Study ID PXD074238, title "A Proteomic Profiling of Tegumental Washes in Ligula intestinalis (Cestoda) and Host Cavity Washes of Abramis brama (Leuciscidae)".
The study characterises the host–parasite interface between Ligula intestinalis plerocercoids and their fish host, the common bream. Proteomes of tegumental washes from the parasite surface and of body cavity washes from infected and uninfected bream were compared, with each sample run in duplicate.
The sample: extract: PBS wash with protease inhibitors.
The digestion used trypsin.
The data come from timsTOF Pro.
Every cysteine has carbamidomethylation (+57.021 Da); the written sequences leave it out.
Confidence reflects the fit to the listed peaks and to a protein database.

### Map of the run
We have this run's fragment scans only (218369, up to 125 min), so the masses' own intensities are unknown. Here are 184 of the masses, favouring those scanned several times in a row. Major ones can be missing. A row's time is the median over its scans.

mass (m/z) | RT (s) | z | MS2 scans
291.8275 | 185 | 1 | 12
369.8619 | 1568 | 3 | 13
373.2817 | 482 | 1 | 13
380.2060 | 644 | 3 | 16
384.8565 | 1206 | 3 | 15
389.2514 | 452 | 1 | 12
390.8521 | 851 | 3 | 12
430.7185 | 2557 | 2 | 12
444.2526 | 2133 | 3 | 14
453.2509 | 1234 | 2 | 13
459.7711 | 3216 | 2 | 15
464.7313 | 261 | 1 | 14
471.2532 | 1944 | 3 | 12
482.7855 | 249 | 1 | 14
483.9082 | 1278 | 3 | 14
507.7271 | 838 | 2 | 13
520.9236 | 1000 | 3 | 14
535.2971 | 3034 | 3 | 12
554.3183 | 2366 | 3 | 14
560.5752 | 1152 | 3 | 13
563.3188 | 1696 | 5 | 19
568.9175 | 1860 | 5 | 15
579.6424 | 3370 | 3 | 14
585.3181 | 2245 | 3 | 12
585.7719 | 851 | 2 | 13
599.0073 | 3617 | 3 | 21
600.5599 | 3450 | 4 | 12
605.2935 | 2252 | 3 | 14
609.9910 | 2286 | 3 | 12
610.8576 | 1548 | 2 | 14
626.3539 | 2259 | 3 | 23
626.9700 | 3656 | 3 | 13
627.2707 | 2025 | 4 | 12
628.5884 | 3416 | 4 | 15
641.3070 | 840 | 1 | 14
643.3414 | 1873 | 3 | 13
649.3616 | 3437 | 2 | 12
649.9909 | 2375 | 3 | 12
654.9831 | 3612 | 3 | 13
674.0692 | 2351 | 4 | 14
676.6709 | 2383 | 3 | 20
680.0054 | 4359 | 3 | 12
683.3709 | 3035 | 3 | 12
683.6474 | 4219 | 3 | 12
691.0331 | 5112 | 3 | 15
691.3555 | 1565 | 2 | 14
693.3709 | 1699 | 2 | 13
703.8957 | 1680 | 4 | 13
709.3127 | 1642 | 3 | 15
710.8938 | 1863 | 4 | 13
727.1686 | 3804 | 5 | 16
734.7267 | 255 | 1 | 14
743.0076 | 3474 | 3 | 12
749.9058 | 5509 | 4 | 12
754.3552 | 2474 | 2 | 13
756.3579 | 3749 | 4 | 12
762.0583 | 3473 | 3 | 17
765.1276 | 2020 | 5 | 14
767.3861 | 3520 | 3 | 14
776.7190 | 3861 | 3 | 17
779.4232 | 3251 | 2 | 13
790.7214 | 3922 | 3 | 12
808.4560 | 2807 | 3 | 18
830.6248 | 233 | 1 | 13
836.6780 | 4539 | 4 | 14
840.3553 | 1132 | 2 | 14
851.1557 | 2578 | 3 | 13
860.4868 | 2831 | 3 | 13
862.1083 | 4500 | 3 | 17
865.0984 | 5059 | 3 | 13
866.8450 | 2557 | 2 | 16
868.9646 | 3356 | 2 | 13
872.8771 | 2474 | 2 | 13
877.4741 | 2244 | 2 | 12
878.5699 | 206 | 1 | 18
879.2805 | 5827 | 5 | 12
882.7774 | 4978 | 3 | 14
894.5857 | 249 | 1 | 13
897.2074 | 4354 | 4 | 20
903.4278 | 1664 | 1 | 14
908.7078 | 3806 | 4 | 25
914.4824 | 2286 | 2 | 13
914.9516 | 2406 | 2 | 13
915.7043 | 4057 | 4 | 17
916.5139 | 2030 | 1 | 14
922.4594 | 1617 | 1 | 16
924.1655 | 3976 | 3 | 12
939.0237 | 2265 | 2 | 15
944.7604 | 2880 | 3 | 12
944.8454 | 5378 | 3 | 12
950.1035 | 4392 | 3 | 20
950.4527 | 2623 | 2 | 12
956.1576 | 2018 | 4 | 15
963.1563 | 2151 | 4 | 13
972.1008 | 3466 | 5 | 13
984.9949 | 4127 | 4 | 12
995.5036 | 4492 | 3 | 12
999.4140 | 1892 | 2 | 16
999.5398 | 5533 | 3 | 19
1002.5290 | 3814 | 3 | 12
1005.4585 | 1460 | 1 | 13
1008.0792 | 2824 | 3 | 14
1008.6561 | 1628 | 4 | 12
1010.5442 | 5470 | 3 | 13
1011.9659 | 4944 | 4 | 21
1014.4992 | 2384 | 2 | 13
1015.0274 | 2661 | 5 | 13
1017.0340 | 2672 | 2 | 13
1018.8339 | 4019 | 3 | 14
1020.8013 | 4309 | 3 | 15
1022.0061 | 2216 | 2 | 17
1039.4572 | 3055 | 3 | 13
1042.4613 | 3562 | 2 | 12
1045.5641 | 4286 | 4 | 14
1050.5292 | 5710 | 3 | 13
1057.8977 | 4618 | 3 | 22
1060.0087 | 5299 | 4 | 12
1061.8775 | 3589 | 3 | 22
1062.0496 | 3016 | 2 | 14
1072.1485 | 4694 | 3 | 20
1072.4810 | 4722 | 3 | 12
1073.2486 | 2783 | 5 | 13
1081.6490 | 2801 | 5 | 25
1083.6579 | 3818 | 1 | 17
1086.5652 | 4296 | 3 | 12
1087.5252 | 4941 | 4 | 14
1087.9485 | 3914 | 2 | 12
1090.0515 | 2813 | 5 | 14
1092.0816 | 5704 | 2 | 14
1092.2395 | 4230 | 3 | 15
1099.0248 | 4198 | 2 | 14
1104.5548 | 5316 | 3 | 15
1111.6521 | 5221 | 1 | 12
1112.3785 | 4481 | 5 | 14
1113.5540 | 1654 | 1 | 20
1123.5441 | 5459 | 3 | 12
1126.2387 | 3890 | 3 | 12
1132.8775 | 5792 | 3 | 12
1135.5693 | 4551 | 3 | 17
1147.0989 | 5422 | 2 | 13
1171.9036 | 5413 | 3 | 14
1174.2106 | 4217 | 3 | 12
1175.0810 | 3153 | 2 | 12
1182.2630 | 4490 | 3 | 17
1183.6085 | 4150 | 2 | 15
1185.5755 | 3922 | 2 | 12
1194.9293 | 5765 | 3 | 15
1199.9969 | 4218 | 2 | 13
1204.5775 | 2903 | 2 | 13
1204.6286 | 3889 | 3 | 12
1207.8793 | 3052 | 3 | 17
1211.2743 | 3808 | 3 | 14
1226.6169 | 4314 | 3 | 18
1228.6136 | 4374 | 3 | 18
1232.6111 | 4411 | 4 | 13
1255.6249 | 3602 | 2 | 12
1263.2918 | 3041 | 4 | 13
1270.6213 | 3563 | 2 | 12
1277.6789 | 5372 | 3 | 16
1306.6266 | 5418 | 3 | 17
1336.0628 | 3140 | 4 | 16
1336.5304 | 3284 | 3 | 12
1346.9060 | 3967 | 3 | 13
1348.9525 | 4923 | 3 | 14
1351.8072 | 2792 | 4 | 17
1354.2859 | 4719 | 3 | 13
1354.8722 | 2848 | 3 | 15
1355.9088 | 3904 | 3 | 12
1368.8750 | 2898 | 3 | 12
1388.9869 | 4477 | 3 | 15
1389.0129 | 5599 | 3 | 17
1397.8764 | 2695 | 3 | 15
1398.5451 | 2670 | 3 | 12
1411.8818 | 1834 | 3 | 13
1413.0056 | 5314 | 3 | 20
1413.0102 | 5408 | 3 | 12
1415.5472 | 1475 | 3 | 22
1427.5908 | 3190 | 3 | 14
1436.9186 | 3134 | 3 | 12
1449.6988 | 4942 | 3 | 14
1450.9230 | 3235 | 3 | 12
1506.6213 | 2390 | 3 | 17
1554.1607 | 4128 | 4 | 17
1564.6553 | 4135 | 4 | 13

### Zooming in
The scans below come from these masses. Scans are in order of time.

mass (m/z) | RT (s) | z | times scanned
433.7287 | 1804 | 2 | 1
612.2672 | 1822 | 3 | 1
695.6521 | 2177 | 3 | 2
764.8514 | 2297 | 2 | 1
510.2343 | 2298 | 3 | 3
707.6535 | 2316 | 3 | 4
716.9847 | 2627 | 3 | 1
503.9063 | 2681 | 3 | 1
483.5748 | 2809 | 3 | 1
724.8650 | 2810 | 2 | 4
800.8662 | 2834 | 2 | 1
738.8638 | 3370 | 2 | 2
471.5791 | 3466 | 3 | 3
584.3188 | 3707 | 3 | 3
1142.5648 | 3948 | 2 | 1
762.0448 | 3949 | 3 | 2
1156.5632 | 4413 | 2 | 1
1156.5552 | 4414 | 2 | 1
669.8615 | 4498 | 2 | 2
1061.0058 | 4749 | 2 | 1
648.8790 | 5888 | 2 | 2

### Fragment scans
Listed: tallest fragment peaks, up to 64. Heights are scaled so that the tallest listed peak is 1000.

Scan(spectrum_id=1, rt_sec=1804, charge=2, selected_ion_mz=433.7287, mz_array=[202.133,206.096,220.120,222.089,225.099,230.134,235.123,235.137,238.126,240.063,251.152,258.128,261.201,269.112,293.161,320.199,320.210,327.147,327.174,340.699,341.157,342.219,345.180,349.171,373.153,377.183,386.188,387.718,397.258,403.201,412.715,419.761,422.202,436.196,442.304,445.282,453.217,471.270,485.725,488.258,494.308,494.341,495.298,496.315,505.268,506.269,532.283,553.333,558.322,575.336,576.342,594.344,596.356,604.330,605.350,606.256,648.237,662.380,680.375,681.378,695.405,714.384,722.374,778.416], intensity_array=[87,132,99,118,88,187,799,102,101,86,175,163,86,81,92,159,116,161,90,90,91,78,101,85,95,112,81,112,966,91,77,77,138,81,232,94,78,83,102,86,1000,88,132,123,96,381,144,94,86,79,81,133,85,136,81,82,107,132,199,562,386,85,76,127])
Ion assignments:
397.258: y3
494.308: y4
340.699: y5^2+
373.153: b3
Best candidate: DAWPHLK - more likely than not

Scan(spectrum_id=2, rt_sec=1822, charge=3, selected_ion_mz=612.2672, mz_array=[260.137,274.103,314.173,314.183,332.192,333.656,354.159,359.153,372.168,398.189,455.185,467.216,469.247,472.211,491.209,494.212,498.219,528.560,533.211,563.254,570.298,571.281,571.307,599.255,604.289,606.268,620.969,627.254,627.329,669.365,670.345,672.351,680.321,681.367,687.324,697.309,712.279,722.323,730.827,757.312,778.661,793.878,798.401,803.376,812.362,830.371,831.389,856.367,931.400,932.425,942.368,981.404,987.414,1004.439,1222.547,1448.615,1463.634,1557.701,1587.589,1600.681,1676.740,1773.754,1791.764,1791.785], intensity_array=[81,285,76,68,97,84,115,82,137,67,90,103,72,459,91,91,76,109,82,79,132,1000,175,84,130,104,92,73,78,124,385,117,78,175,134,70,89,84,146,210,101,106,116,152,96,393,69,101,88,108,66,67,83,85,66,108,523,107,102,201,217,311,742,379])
Ion assignments:
472.211: y3
571.281: y4
670.345: y5
830.371: y6
1463.634: y11
1600.681: y12
372.168: b3
757.312: b6
455.185: y3-17
354.159: b3-18
987.414: b8-18
494.212: b8-18^2+
606.268: precursor-18^3+
Best candidate: AYHPQCFTCVVCHR - almost certain

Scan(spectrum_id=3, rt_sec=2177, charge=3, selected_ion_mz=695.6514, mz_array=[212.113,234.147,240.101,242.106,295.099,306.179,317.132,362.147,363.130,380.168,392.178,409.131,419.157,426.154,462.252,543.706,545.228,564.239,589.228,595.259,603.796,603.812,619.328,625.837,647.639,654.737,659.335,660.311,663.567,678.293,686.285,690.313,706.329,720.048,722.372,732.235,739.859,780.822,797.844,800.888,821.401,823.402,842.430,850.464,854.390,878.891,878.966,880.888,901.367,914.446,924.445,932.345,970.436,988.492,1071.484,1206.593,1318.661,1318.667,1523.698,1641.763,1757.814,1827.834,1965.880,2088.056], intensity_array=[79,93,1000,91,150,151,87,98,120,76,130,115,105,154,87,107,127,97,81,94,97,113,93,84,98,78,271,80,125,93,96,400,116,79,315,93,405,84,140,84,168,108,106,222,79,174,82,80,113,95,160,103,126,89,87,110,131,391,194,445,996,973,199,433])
Ion assignments:
234.147: y2
462.252: y4
722.372: y6
850.464: y7
1318.667: y11
739.859: y12^2+
1641.763: y13
821.401: y13^2+
878.891: y14^2+
1827.834: y15
240.101: b2-18
426.154: b4-18
589.228: b5-18
392.178: internal YLD
Best candidate: EQADYCISHMKPYLDSK - almost certain

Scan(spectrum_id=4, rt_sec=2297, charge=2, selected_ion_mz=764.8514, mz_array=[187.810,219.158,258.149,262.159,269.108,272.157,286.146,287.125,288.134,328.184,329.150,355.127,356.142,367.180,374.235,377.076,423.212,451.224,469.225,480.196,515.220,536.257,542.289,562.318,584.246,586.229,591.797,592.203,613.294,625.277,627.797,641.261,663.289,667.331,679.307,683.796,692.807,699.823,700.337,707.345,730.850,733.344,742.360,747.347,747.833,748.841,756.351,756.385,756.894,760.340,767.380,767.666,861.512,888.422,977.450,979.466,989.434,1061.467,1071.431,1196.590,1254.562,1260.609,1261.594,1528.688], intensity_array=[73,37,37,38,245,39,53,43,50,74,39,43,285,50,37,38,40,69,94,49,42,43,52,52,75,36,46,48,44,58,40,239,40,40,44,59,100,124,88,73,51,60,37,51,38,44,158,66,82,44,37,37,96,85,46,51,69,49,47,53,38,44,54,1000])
Ion assignments:
374.235: y3
888.422: y7
1260.609: y11
269.108: b2
356.142: b3
469.225: b4
584.246: b5
641.261: b6
756.351: precursor-17^2+
1528.688: precursor
Best candidate: MHSLN[Deamidated]GYMYGNLK - highly likely

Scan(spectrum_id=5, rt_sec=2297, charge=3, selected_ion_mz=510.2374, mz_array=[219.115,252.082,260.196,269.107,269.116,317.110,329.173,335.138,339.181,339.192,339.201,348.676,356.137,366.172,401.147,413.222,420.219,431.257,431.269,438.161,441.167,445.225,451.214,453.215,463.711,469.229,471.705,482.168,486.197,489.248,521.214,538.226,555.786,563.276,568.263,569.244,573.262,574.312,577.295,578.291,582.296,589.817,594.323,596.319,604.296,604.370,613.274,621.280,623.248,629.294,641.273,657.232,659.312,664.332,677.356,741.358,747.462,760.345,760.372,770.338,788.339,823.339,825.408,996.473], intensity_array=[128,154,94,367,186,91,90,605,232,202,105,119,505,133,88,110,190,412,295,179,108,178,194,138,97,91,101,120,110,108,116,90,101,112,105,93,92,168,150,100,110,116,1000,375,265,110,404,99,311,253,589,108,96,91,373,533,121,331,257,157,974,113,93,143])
The same neutral mass as scan 4, in a different charge state and at about the same time. The peaks in common include scan 4's b2, b3, b4 and b6.
Ion assignments:
260.196: y2
431.257: y4
594.323: y5
269.107: b2
356.137: b3
469.229: b4
641.273: b6
577.295: y5-17
451.214: b4-18
623.248: b6-18
613.274: a6
Best candidate: MHSLN[Deamidated]GYMYGNLK - highly likely

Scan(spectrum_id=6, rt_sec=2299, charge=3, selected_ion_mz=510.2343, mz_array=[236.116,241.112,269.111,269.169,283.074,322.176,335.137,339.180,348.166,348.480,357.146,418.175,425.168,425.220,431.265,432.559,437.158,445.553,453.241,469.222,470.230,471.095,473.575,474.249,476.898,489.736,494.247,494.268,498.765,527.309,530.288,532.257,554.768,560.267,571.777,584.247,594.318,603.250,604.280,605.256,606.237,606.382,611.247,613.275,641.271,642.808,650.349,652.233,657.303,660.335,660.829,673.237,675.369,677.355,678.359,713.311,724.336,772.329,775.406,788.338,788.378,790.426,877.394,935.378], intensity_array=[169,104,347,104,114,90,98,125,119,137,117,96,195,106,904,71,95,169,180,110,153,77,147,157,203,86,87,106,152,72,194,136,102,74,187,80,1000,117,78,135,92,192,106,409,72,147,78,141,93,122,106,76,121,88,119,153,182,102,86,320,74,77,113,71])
The same neutral mass as scan 4, in a different charge state and at about the same time. Recurring here: that scan's b2, b4, b5 and b6.
Ion assignments:
431.265: y4
594.318: y5
269.111: b2
469.222: b4
584.247: b5
641.271: b6
935.378: b8
241.112: a2
613.275: a6
335.137: internal YGN
Best candidate: MHSLN[Deamidated]GYMYGNLK - almost certain

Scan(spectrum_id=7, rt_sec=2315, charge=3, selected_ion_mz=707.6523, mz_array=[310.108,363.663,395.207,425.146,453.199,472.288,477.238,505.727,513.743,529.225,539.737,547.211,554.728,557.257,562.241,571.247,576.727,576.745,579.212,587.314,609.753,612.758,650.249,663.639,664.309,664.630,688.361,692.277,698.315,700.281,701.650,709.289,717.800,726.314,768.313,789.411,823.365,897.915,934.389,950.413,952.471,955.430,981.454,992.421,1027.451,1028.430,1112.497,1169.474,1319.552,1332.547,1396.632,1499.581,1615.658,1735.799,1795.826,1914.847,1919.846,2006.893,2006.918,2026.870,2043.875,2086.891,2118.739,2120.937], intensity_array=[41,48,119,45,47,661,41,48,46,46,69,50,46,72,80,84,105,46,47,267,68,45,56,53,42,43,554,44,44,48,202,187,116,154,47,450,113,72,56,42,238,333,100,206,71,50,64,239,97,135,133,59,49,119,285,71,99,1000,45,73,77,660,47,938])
Ion assignments:
472.288: y4
587.314: y5
688.361: y6
789.411: y7
395.207: y7^2+
952.471: y8
1112.497: y9
698.315: y11^2+
897.915: y15^2+
955.430: y16^2+
2006.893: y17
726.314: b7
363.663: b7^2+
823.365: b8
1169.474: b10
1332.547: b11
310.108: b3-17
709.289: b7-17
992.421: b9-17
576.727: b10-17^2+
701.650: precursor-18^3+
2120.937: precursor
425.146: internal CYT
Best candidate: NPDGDRAPWCYTTDPTVR - almost certain

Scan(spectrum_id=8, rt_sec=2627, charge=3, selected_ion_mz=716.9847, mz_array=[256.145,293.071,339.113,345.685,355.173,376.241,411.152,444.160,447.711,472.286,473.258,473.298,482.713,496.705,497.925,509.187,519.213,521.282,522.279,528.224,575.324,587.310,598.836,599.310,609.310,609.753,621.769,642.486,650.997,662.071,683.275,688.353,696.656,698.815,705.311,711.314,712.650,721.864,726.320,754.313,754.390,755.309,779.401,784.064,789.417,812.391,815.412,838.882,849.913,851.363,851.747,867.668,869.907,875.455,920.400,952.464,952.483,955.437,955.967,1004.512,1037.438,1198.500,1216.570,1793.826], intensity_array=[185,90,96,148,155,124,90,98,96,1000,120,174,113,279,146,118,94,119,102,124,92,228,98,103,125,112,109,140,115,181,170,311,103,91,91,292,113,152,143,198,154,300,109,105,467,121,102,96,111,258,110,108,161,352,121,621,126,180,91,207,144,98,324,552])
Against scan 7, the neutral mass is about 28.00 Da heavier. The peaks in common include that scan's y4, y5, y6, y7, y8 and y16^2+. Moved by the same mass: scan 7's b7 to 754.313, b8 to 851.363.
Ion assignments:
472.286: y4
587.310: y5
688.353: y6
789.417: y7
952.464: y8
955.437: y16^2+
683.275: b6
754.313: b7
851.363: b8
1037.438: b9
711.314: precursor-17^3+
355.173: internal APW
Best candidate: [Formyl]-NPDGDRAPWCYTTDPTVR - highly likely

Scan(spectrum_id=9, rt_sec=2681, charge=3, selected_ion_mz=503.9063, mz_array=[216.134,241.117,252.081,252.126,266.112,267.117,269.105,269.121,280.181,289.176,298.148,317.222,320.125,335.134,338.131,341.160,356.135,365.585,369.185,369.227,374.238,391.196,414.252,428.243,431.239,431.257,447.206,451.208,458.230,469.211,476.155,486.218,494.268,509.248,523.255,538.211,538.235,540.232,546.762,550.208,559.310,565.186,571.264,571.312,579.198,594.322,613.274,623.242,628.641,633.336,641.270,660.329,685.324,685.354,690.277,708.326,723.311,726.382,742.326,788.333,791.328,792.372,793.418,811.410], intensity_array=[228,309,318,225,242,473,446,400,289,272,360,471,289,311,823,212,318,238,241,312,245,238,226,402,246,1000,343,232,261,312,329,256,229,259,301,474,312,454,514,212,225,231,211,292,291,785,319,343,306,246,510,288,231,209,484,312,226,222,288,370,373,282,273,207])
Relative to scan 6, the neutral mass is about 18.98 Da lighter. Shared peaks include scan 6's b2, y4 and y5.
Ion assignments:
374.238: y3
431.257: y4
216.134: y4^2+
594.322: y5
269.105: b2
338.131: b3
451.208: b4
540.232: b9^2+
708.326: y6-17
335.134: internal NGY
Best candidate: MHS[Dehydrated]LNGYMYGNLK - more likely than not

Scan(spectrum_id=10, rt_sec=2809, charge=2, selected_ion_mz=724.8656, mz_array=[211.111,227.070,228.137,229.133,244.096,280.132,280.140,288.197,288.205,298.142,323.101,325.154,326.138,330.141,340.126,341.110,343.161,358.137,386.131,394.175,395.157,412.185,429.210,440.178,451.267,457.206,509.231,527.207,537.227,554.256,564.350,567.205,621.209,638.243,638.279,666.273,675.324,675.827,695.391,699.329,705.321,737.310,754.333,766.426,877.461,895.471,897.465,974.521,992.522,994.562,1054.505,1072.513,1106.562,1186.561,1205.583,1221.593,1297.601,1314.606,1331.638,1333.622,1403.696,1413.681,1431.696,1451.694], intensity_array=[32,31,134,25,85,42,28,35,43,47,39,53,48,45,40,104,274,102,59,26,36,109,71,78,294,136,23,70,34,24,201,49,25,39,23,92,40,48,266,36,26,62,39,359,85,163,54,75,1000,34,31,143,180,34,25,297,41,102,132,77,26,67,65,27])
Ion assignments:
288.205: y2
451.267: y3
564.350: y4
695.391: y5
766.426: y6
895.471: y7
992.522: y8
1106.562: y9
1221.593: y10
675.324: y11^2+
228.137: b2
343.161: b3
457.206: b4
554.256: b5
754.333: b7
877.461: y7-18
974.521: y8-18
1331.638: y11-18
211.111: b2-17
325.154: b3-18
326.138: b3-17
440.178: b4-17
537.227: b5-17
666.273: b6-17
737.310: b7-17
429.210: a4
280.132: internal PEA-18
298.142: internal PEA
358.137: internal QDN
412.185: internal NPEA
675.827: y11^2+ isotope
Best candidate: VQDNPEAMIYLR - almost certain

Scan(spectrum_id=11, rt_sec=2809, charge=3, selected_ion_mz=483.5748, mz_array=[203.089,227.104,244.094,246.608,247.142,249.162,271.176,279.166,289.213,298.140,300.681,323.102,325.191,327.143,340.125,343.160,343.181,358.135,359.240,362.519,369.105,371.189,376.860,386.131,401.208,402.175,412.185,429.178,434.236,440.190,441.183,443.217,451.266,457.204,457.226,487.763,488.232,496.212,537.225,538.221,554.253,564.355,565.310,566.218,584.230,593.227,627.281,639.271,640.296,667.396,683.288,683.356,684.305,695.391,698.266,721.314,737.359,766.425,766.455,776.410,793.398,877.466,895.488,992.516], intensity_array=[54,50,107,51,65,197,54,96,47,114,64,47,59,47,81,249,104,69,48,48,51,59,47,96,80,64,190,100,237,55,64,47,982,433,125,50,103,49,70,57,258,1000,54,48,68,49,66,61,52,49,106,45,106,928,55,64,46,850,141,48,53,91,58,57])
Same neutral mass as scan 10, at another charge and at about the same time. The peaks in common include that scan's b4, b5, y3, y4, y5, y6, y7 and y8.
Ion assignments:
451.266: y3
564.355: y4
695.391: y5
766.425: y6
895.488: y7
992.516: y8
343.160: b3
457.204: b4
554.253: b5
683.288: b6
271.176: y2-17
434.236: y3-17
877.466: y7-18
487.763: y8-18^2+
537.225: b5-17
227.104: internal PE
244.094: internal QD
298.140: internal PEA
358.135: internal QDN
412.185: internal NPEA
429.178: internal PEAM
Best candidate: VQDNPEAMIYLR - almost certain

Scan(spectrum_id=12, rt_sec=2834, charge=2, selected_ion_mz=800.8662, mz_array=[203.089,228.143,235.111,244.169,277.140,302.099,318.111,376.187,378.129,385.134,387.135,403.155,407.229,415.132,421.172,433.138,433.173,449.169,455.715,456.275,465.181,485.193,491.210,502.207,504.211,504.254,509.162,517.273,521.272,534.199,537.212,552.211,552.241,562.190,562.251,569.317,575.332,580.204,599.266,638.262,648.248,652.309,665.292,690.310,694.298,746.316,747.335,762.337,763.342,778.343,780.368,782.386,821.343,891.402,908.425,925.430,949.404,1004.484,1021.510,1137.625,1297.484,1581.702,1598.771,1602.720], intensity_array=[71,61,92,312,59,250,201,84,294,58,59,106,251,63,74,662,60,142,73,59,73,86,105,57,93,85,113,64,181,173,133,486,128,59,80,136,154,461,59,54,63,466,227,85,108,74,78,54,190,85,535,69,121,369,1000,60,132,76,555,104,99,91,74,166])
Ion assignments:
407.229: y3
521.272: y4
652.309: y5
780.368: y6
908.425: y7
1021.510: y8
318.111: b3
433.138: b4
580.204: b5
821.343: b7
949.404: b8
763.342: y6-17
891.402: y7-17
1004.484: y8-17
415.132: b4-18
562.190: b5-18
552.211: a5
302.099: internal ADD
376.187: internal DFI
378.129: internal DDF
491.210: internal DDFI
502.207: internal QQMN
517.273: internal FIQQ
537.212: internal QMNY
Best candidate: MADDFIQQMNYPK - almost certain

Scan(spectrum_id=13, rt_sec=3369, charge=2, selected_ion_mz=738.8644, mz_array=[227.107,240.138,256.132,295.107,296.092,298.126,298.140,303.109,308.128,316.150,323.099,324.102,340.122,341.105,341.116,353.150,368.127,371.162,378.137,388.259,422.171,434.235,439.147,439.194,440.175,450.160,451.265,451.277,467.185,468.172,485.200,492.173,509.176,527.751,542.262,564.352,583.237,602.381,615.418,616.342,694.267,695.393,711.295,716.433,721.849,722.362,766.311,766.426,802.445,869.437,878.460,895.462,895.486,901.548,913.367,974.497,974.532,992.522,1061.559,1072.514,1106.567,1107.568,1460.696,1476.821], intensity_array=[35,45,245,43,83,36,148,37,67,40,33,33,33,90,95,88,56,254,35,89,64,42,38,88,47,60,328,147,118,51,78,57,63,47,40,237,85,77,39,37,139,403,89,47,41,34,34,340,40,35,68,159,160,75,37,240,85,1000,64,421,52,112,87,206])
Against scan 10, the neutral mass is about 28.00 Da heavier. Shared peaks include that scan's y3, y4, y5, y6, y7, y8 and y9. Moved by the same mass: scan 10's b2 to 256.132, b3 to 371.162, b4 to 485.200.
Ion assignments:
451.265: y3
564.352: y4
695.393: y5
766.426: y6
895.462: y7
992.522: y8
1106.567: y9
256.132: b2
371.162: b3
485.200: b4
711.295: b6
913.367: b8
434.235: y3-17
974.497: y8-18
353.150: b3-18
467.185: b4-18
468.172: b4-17
694.267: b6-17
298.140: internal PEA
542.262: internal PEAMI
Best candidate: [Formyl]-VQDNPEAMIYLR - highly likely

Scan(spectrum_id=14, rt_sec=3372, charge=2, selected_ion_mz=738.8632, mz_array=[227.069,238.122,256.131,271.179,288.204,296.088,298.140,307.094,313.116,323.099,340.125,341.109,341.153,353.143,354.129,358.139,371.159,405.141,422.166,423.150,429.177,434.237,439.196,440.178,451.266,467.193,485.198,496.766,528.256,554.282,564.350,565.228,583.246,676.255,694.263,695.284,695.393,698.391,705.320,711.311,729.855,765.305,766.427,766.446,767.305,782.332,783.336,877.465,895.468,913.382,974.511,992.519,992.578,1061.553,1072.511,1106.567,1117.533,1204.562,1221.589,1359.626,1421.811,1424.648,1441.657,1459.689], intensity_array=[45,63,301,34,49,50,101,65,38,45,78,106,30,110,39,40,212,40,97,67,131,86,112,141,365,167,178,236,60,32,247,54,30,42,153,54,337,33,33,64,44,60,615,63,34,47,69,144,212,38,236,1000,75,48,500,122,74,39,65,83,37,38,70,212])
The same precursor as scan 13 and at about the same time. The peaks in common include scan 13's b8, y3, y4, y5, y6, y7, y8 and y9.
Ion assignments:
288.204: y2
451.266: y3
564.350: y4
695.393: y5
766.427: y6
895.468: y7
992.519: y8
496.766: y8^2+
1106.567: y9
1221.589: y10
256.131: b2
371.159: b3
485.198: b4
782.332: b7
913.382: b8
271.179: y2-17
434.237: y3-17
877.465: y7-18
974.511: y8-18
1204.562: y10-17
238.122: b2-18
353.143: b3-18
354.129: b3-17
467.193: b4-18
565.228: b5-17
694.263: b6-17
765.305: b7-17
729.855: precursor-18^2+
298.140: internal PEA
358.139: internal QDN
Best candidate: [Formyl]-VQDNPEAMIYLR - highly likely

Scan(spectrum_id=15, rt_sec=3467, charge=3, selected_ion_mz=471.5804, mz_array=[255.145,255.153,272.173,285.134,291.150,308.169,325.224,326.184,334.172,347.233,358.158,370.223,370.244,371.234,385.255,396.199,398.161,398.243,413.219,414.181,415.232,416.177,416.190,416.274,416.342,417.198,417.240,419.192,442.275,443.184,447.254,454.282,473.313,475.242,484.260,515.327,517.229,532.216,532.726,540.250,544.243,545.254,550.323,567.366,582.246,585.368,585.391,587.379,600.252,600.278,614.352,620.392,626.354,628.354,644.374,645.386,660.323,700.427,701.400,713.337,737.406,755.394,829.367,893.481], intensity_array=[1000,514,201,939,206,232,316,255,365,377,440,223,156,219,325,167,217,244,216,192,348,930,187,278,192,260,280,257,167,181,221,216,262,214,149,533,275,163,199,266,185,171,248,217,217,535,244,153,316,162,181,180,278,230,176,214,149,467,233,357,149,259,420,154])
Ion assignments:
272.173: y2
385.255: y3
585.368: y5
285.134: b2
416.177: b3
600.252: b5
713.337: b6
255.145: y2-17
454.282: y4-18
567.366: y5-18
398.243: y7-18^2+
398.161: b3-18
582.246: b5-18
Best candidate: FHMPSLDISLPR - almost certain

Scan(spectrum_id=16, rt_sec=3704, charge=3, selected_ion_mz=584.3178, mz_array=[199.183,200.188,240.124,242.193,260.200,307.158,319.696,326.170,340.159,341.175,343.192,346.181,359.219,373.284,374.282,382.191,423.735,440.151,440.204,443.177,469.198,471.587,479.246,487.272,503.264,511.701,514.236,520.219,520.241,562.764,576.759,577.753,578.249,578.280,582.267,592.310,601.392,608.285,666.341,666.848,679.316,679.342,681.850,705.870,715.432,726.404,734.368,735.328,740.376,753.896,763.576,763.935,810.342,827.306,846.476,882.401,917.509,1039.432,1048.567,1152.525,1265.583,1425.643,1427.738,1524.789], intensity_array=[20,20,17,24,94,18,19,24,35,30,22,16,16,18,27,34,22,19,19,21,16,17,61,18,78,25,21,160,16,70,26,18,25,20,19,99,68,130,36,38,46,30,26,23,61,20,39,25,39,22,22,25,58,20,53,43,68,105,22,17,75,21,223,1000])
Ion assignments:
260.200: y2
373.284: y3
601.392: y5
715.432: y6
846.476: y7
423.735: y7^2+
917.509: y8
592.310: y10^2+
1427.738: y12
1524.789: y13
1265.583: b11
705.870: y12-17^2+
753.896: y13-18^2+
199.183: a2
582.267: internal PFHEA
608.285: internal PPFHE
679.316: internal PPFHEA
Best candidate: LIPPFHEAMNDLLLK - almost certain

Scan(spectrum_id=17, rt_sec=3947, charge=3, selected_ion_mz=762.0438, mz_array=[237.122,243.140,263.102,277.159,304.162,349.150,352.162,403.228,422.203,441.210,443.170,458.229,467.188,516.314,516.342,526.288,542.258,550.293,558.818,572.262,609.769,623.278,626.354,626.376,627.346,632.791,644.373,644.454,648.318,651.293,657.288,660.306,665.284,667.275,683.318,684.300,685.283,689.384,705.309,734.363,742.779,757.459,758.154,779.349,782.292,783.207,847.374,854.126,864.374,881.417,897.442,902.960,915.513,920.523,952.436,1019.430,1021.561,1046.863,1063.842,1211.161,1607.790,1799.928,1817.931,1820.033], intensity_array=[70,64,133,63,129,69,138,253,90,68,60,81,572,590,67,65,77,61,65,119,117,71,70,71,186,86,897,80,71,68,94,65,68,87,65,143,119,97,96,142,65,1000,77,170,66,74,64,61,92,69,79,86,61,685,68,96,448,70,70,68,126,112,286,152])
Ion assignments:
304.162: y2
403.228: y3
516.314: y4
644.373: y5
757.459: y6
920.523: y7
1021.561: y8
689.384: y11^2+
1817.931: y15
352.162: b3
467.188: b4
779.349: b7
626.354: y5-18
627.346: y5-17
558.818: y9-18^2+
1799.928: y15-18
1019.430: b9-17
263.102: internal FD
441.210: internal PNTQ
Best candidate: GFFDPNTQENLTYLQLVER - almost certain

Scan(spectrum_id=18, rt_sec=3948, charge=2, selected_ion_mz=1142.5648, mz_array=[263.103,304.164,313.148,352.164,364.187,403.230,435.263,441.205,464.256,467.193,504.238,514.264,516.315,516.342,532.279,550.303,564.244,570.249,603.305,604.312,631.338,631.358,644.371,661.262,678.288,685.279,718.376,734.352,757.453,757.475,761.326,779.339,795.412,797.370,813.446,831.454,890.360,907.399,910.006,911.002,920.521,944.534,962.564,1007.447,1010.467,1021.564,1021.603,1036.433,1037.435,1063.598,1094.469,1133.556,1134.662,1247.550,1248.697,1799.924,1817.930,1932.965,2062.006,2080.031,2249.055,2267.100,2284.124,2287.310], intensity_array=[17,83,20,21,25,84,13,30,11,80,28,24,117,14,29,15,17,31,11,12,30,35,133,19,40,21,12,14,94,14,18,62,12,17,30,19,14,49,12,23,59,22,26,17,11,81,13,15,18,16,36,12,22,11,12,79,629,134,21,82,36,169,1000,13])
Same neutral mass as scan 17, at another charge and at about the same time. Recurring here: scan 17's y2, y3, y4, y5, y6, y7, y8 and y15.
Ion assignments:
304.164: y2
403.230: y3
516.315: y4
644.371: y5
757.453: y6
920.521: y7
1021.564: y8
1134.662: y9
1248.697: y10
1817.930: y15
1932.965: y16
2080.031: y17
352.164: b3
467.193: b4
564.244: b5
678.288: b6
779.339: b7
907.399: b8
1036.433: b9
795.412: y13-17^2+
1799.924: y15-18
2062.006: y17-18
661.262: b6-17
761.326: b7-18
890.360: b8-17
1133.556: precursor-18^2+
2284.124: precursor
263.103: internal FD
313.148: internal PNT
570.249: internal PNTQE
1037.435: b9 isotope
Best candidate: GFFDPNTQENLTYLQLVER - almost certain

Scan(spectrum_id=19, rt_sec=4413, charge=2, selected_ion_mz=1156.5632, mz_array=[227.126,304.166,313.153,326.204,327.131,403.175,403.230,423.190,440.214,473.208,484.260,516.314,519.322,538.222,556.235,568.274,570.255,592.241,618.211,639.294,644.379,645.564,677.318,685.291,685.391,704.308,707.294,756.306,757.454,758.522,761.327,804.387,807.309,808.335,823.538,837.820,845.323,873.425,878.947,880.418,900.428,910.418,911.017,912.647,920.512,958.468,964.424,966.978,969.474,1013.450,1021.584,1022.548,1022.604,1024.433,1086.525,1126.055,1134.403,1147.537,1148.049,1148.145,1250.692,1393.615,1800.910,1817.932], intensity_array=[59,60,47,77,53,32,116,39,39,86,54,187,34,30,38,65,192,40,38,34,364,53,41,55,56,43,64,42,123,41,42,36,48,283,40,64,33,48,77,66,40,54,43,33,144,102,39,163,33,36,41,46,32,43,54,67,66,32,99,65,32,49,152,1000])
Against scan 18, this peptide measures about 28.00 Da heavier. Shared peaks include that scan's y2, y3, y4, y5, y6, y7, y8 and y15. Shifted by that mass: that scan's b5 to 592.241.
Ion assignments:
304.166: y2
403.230: y3
516.314: y4
644.379: y5
757.454: y6
920.512: y7
1021.584: y8
1817.932: y15
966.978: y16^2+
592.241: b5
1800.910: y15-17
958.468: y16-17^2+
1147.537: precursor-18^2+
1148.049: precursor-17^2+
313.153: internal PNT
327.131: internal DPN
570.255: internal PNTQE
Best candidate: [Formyl]-GFFDPNTQENLTYLQLVER - highly likely

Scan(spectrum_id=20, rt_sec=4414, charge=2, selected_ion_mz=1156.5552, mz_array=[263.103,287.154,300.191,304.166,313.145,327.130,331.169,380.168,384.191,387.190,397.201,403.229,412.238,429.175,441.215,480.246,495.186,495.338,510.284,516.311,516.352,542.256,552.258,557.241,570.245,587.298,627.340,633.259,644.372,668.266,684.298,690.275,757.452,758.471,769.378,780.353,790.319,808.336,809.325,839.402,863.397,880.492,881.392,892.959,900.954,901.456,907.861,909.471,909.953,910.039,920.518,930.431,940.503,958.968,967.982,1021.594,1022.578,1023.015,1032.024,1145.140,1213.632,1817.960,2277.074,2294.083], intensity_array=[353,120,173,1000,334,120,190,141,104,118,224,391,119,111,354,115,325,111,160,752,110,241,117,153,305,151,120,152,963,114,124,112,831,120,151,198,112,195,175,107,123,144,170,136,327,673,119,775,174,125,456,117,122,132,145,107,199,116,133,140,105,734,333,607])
Ion assignments:
304.166: y2
403.229: y3
516.311: y4
644.372: y5
757.452: y6
920.518: y7
909.471: y15^2+
495.186: b4
627.340: y5-17
900.954: y15-17^2+
263.103: internal FD
327.130: internal DPN
684.298: internal PNTQEN
901.456: y15-17^2+ isotope
Best candidate: [Formyl]-GFFDPNTQENLTYLQLVER - less likely

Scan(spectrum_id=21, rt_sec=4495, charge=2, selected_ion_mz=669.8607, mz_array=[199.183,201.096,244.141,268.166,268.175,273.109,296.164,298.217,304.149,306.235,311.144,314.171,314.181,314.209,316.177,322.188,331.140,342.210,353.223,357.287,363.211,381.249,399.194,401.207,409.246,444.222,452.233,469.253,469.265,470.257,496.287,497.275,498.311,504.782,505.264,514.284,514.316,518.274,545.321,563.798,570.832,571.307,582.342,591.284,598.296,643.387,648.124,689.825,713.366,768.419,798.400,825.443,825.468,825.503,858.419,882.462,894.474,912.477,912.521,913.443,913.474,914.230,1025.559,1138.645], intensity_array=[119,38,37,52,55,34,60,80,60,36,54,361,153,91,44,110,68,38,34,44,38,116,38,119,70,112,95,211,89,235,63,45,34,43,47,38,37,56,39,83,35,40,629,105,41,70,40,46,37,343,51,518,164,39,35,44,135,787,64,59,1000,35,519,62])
Ion assignments:
322.188: y2
469.253: y3
582.342: y4
768.419: y5
825.443: y6
912.477: y7
1025.559: y8
1138.645: y9
314.171: b3
514.284: b5
571.307: b6
452.233: y3-17
894.474: y7-18
296.164: b3-18
409.246: b4-18
314.209: internal LIS
331.140: internal SGW
444.222: internal ISGW
Best candidate: EALISGWLFFR - almost certain

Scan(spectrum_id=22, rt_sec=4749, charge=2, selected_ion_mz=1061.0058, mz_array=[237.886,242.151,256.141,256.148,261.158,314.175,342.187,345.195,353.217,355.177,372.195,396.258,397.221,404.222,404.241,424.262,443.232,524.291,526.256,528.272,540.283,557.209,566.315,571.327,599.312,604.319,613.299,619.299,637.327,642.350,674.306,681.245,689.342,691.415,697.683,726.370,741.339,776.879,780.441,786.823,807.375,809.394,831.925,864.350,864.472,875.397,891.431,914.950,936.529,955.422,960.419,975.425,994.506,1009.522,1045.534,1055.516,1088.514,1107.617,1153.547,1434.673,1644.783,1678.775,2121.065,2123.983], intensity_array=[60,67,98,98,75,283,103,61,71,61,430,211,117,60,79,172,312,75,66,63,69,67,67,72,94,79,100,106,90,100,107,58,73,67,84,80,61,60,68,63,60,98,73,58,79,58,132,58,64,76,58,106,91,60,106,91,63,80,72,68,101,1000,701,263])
Ion assignments:
261.158: y2
637.327: y6
1153.547: y10
1678.775: y14
372.195: b3
443.232: b4
540.283: b5
726.370: b6
1055.516: b9
689.342: y12-18^2+
355.177: internal APW
613.299: internal PWIES
Best candidate: [Gln->pyro-Glu]-QFLAPWIESQDWAYAANK - highly likely

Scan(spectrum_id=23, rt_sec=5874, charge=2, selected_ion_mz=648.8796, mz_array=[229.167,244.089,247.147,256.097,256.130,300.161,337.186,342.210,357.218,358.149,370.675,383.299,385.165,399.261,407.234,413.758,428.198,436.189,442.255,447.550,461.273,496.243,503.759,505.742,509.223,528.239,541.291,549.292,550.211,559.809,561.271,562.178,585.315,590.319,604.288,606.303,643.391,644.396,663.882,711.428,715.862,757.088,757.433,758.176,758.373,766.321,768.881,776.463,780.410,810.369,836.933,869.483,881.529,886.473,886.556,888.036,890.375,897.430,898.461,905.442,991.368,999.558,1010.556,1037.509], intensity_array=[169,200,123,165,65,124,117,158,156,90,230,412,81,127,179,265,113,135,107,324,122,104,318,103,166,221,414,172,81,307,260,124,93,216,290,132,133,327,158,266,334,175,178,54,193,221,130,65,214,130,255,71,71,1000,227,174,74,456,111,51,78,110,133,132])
Ion assignments: -
Best candidate: not identified

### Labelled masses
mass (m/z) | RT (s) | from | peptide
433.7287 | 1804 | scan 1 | DAWPHLK (uncertain)
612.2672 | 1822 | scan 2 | AYHPQCFTCVVCHR
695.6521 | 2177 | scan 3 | EQADYCISHMKPYLDSK
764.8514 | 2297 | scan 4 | MHSLN[Deamidated]GYMYGNLK
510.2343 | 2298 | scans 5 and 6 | MHSLN[Deamidated]GYMYGNLK
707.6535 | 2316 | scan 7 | NPDGDRAPWCYTTDPTVR
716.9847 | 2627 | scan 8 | [Formyl]-NPDGDRAPWCYTTDPTVR
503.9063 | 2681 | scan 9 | MHS[Dehydrated]LNGYMYGNLK (uncertain)
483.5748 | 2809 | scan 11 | VQDNPEAMIYLR
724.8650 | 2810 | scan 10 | VQDNPEAMIYLR
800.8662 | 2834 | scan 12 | MADDFIQQMNYPK
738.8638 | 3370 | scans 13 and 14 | [Formyl]-VQDNPEAMIYLR
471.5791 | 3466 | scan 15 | FHMPSLDISLPR
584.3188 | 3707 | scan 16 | LIPPFHEAMNDLLLK
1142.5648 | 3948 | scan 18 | GFFDPNTQENLTYLQLVER
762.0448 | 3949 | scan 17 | GFFDPNTQENLTYLQLVER
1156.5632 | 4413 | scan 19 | [Formyl]-GFFDPNTQENLTYLQLVER
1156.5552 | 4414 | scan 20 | [Formyl]-GFFDPNTQENLTYLQLVER (only a guess)
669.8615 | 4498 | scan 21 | EALISGWLFFR
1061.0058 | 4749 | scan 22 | [Gln->pyro-Glu]-QFLAPWIESQDWAYAANK
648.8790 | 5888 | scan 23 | no label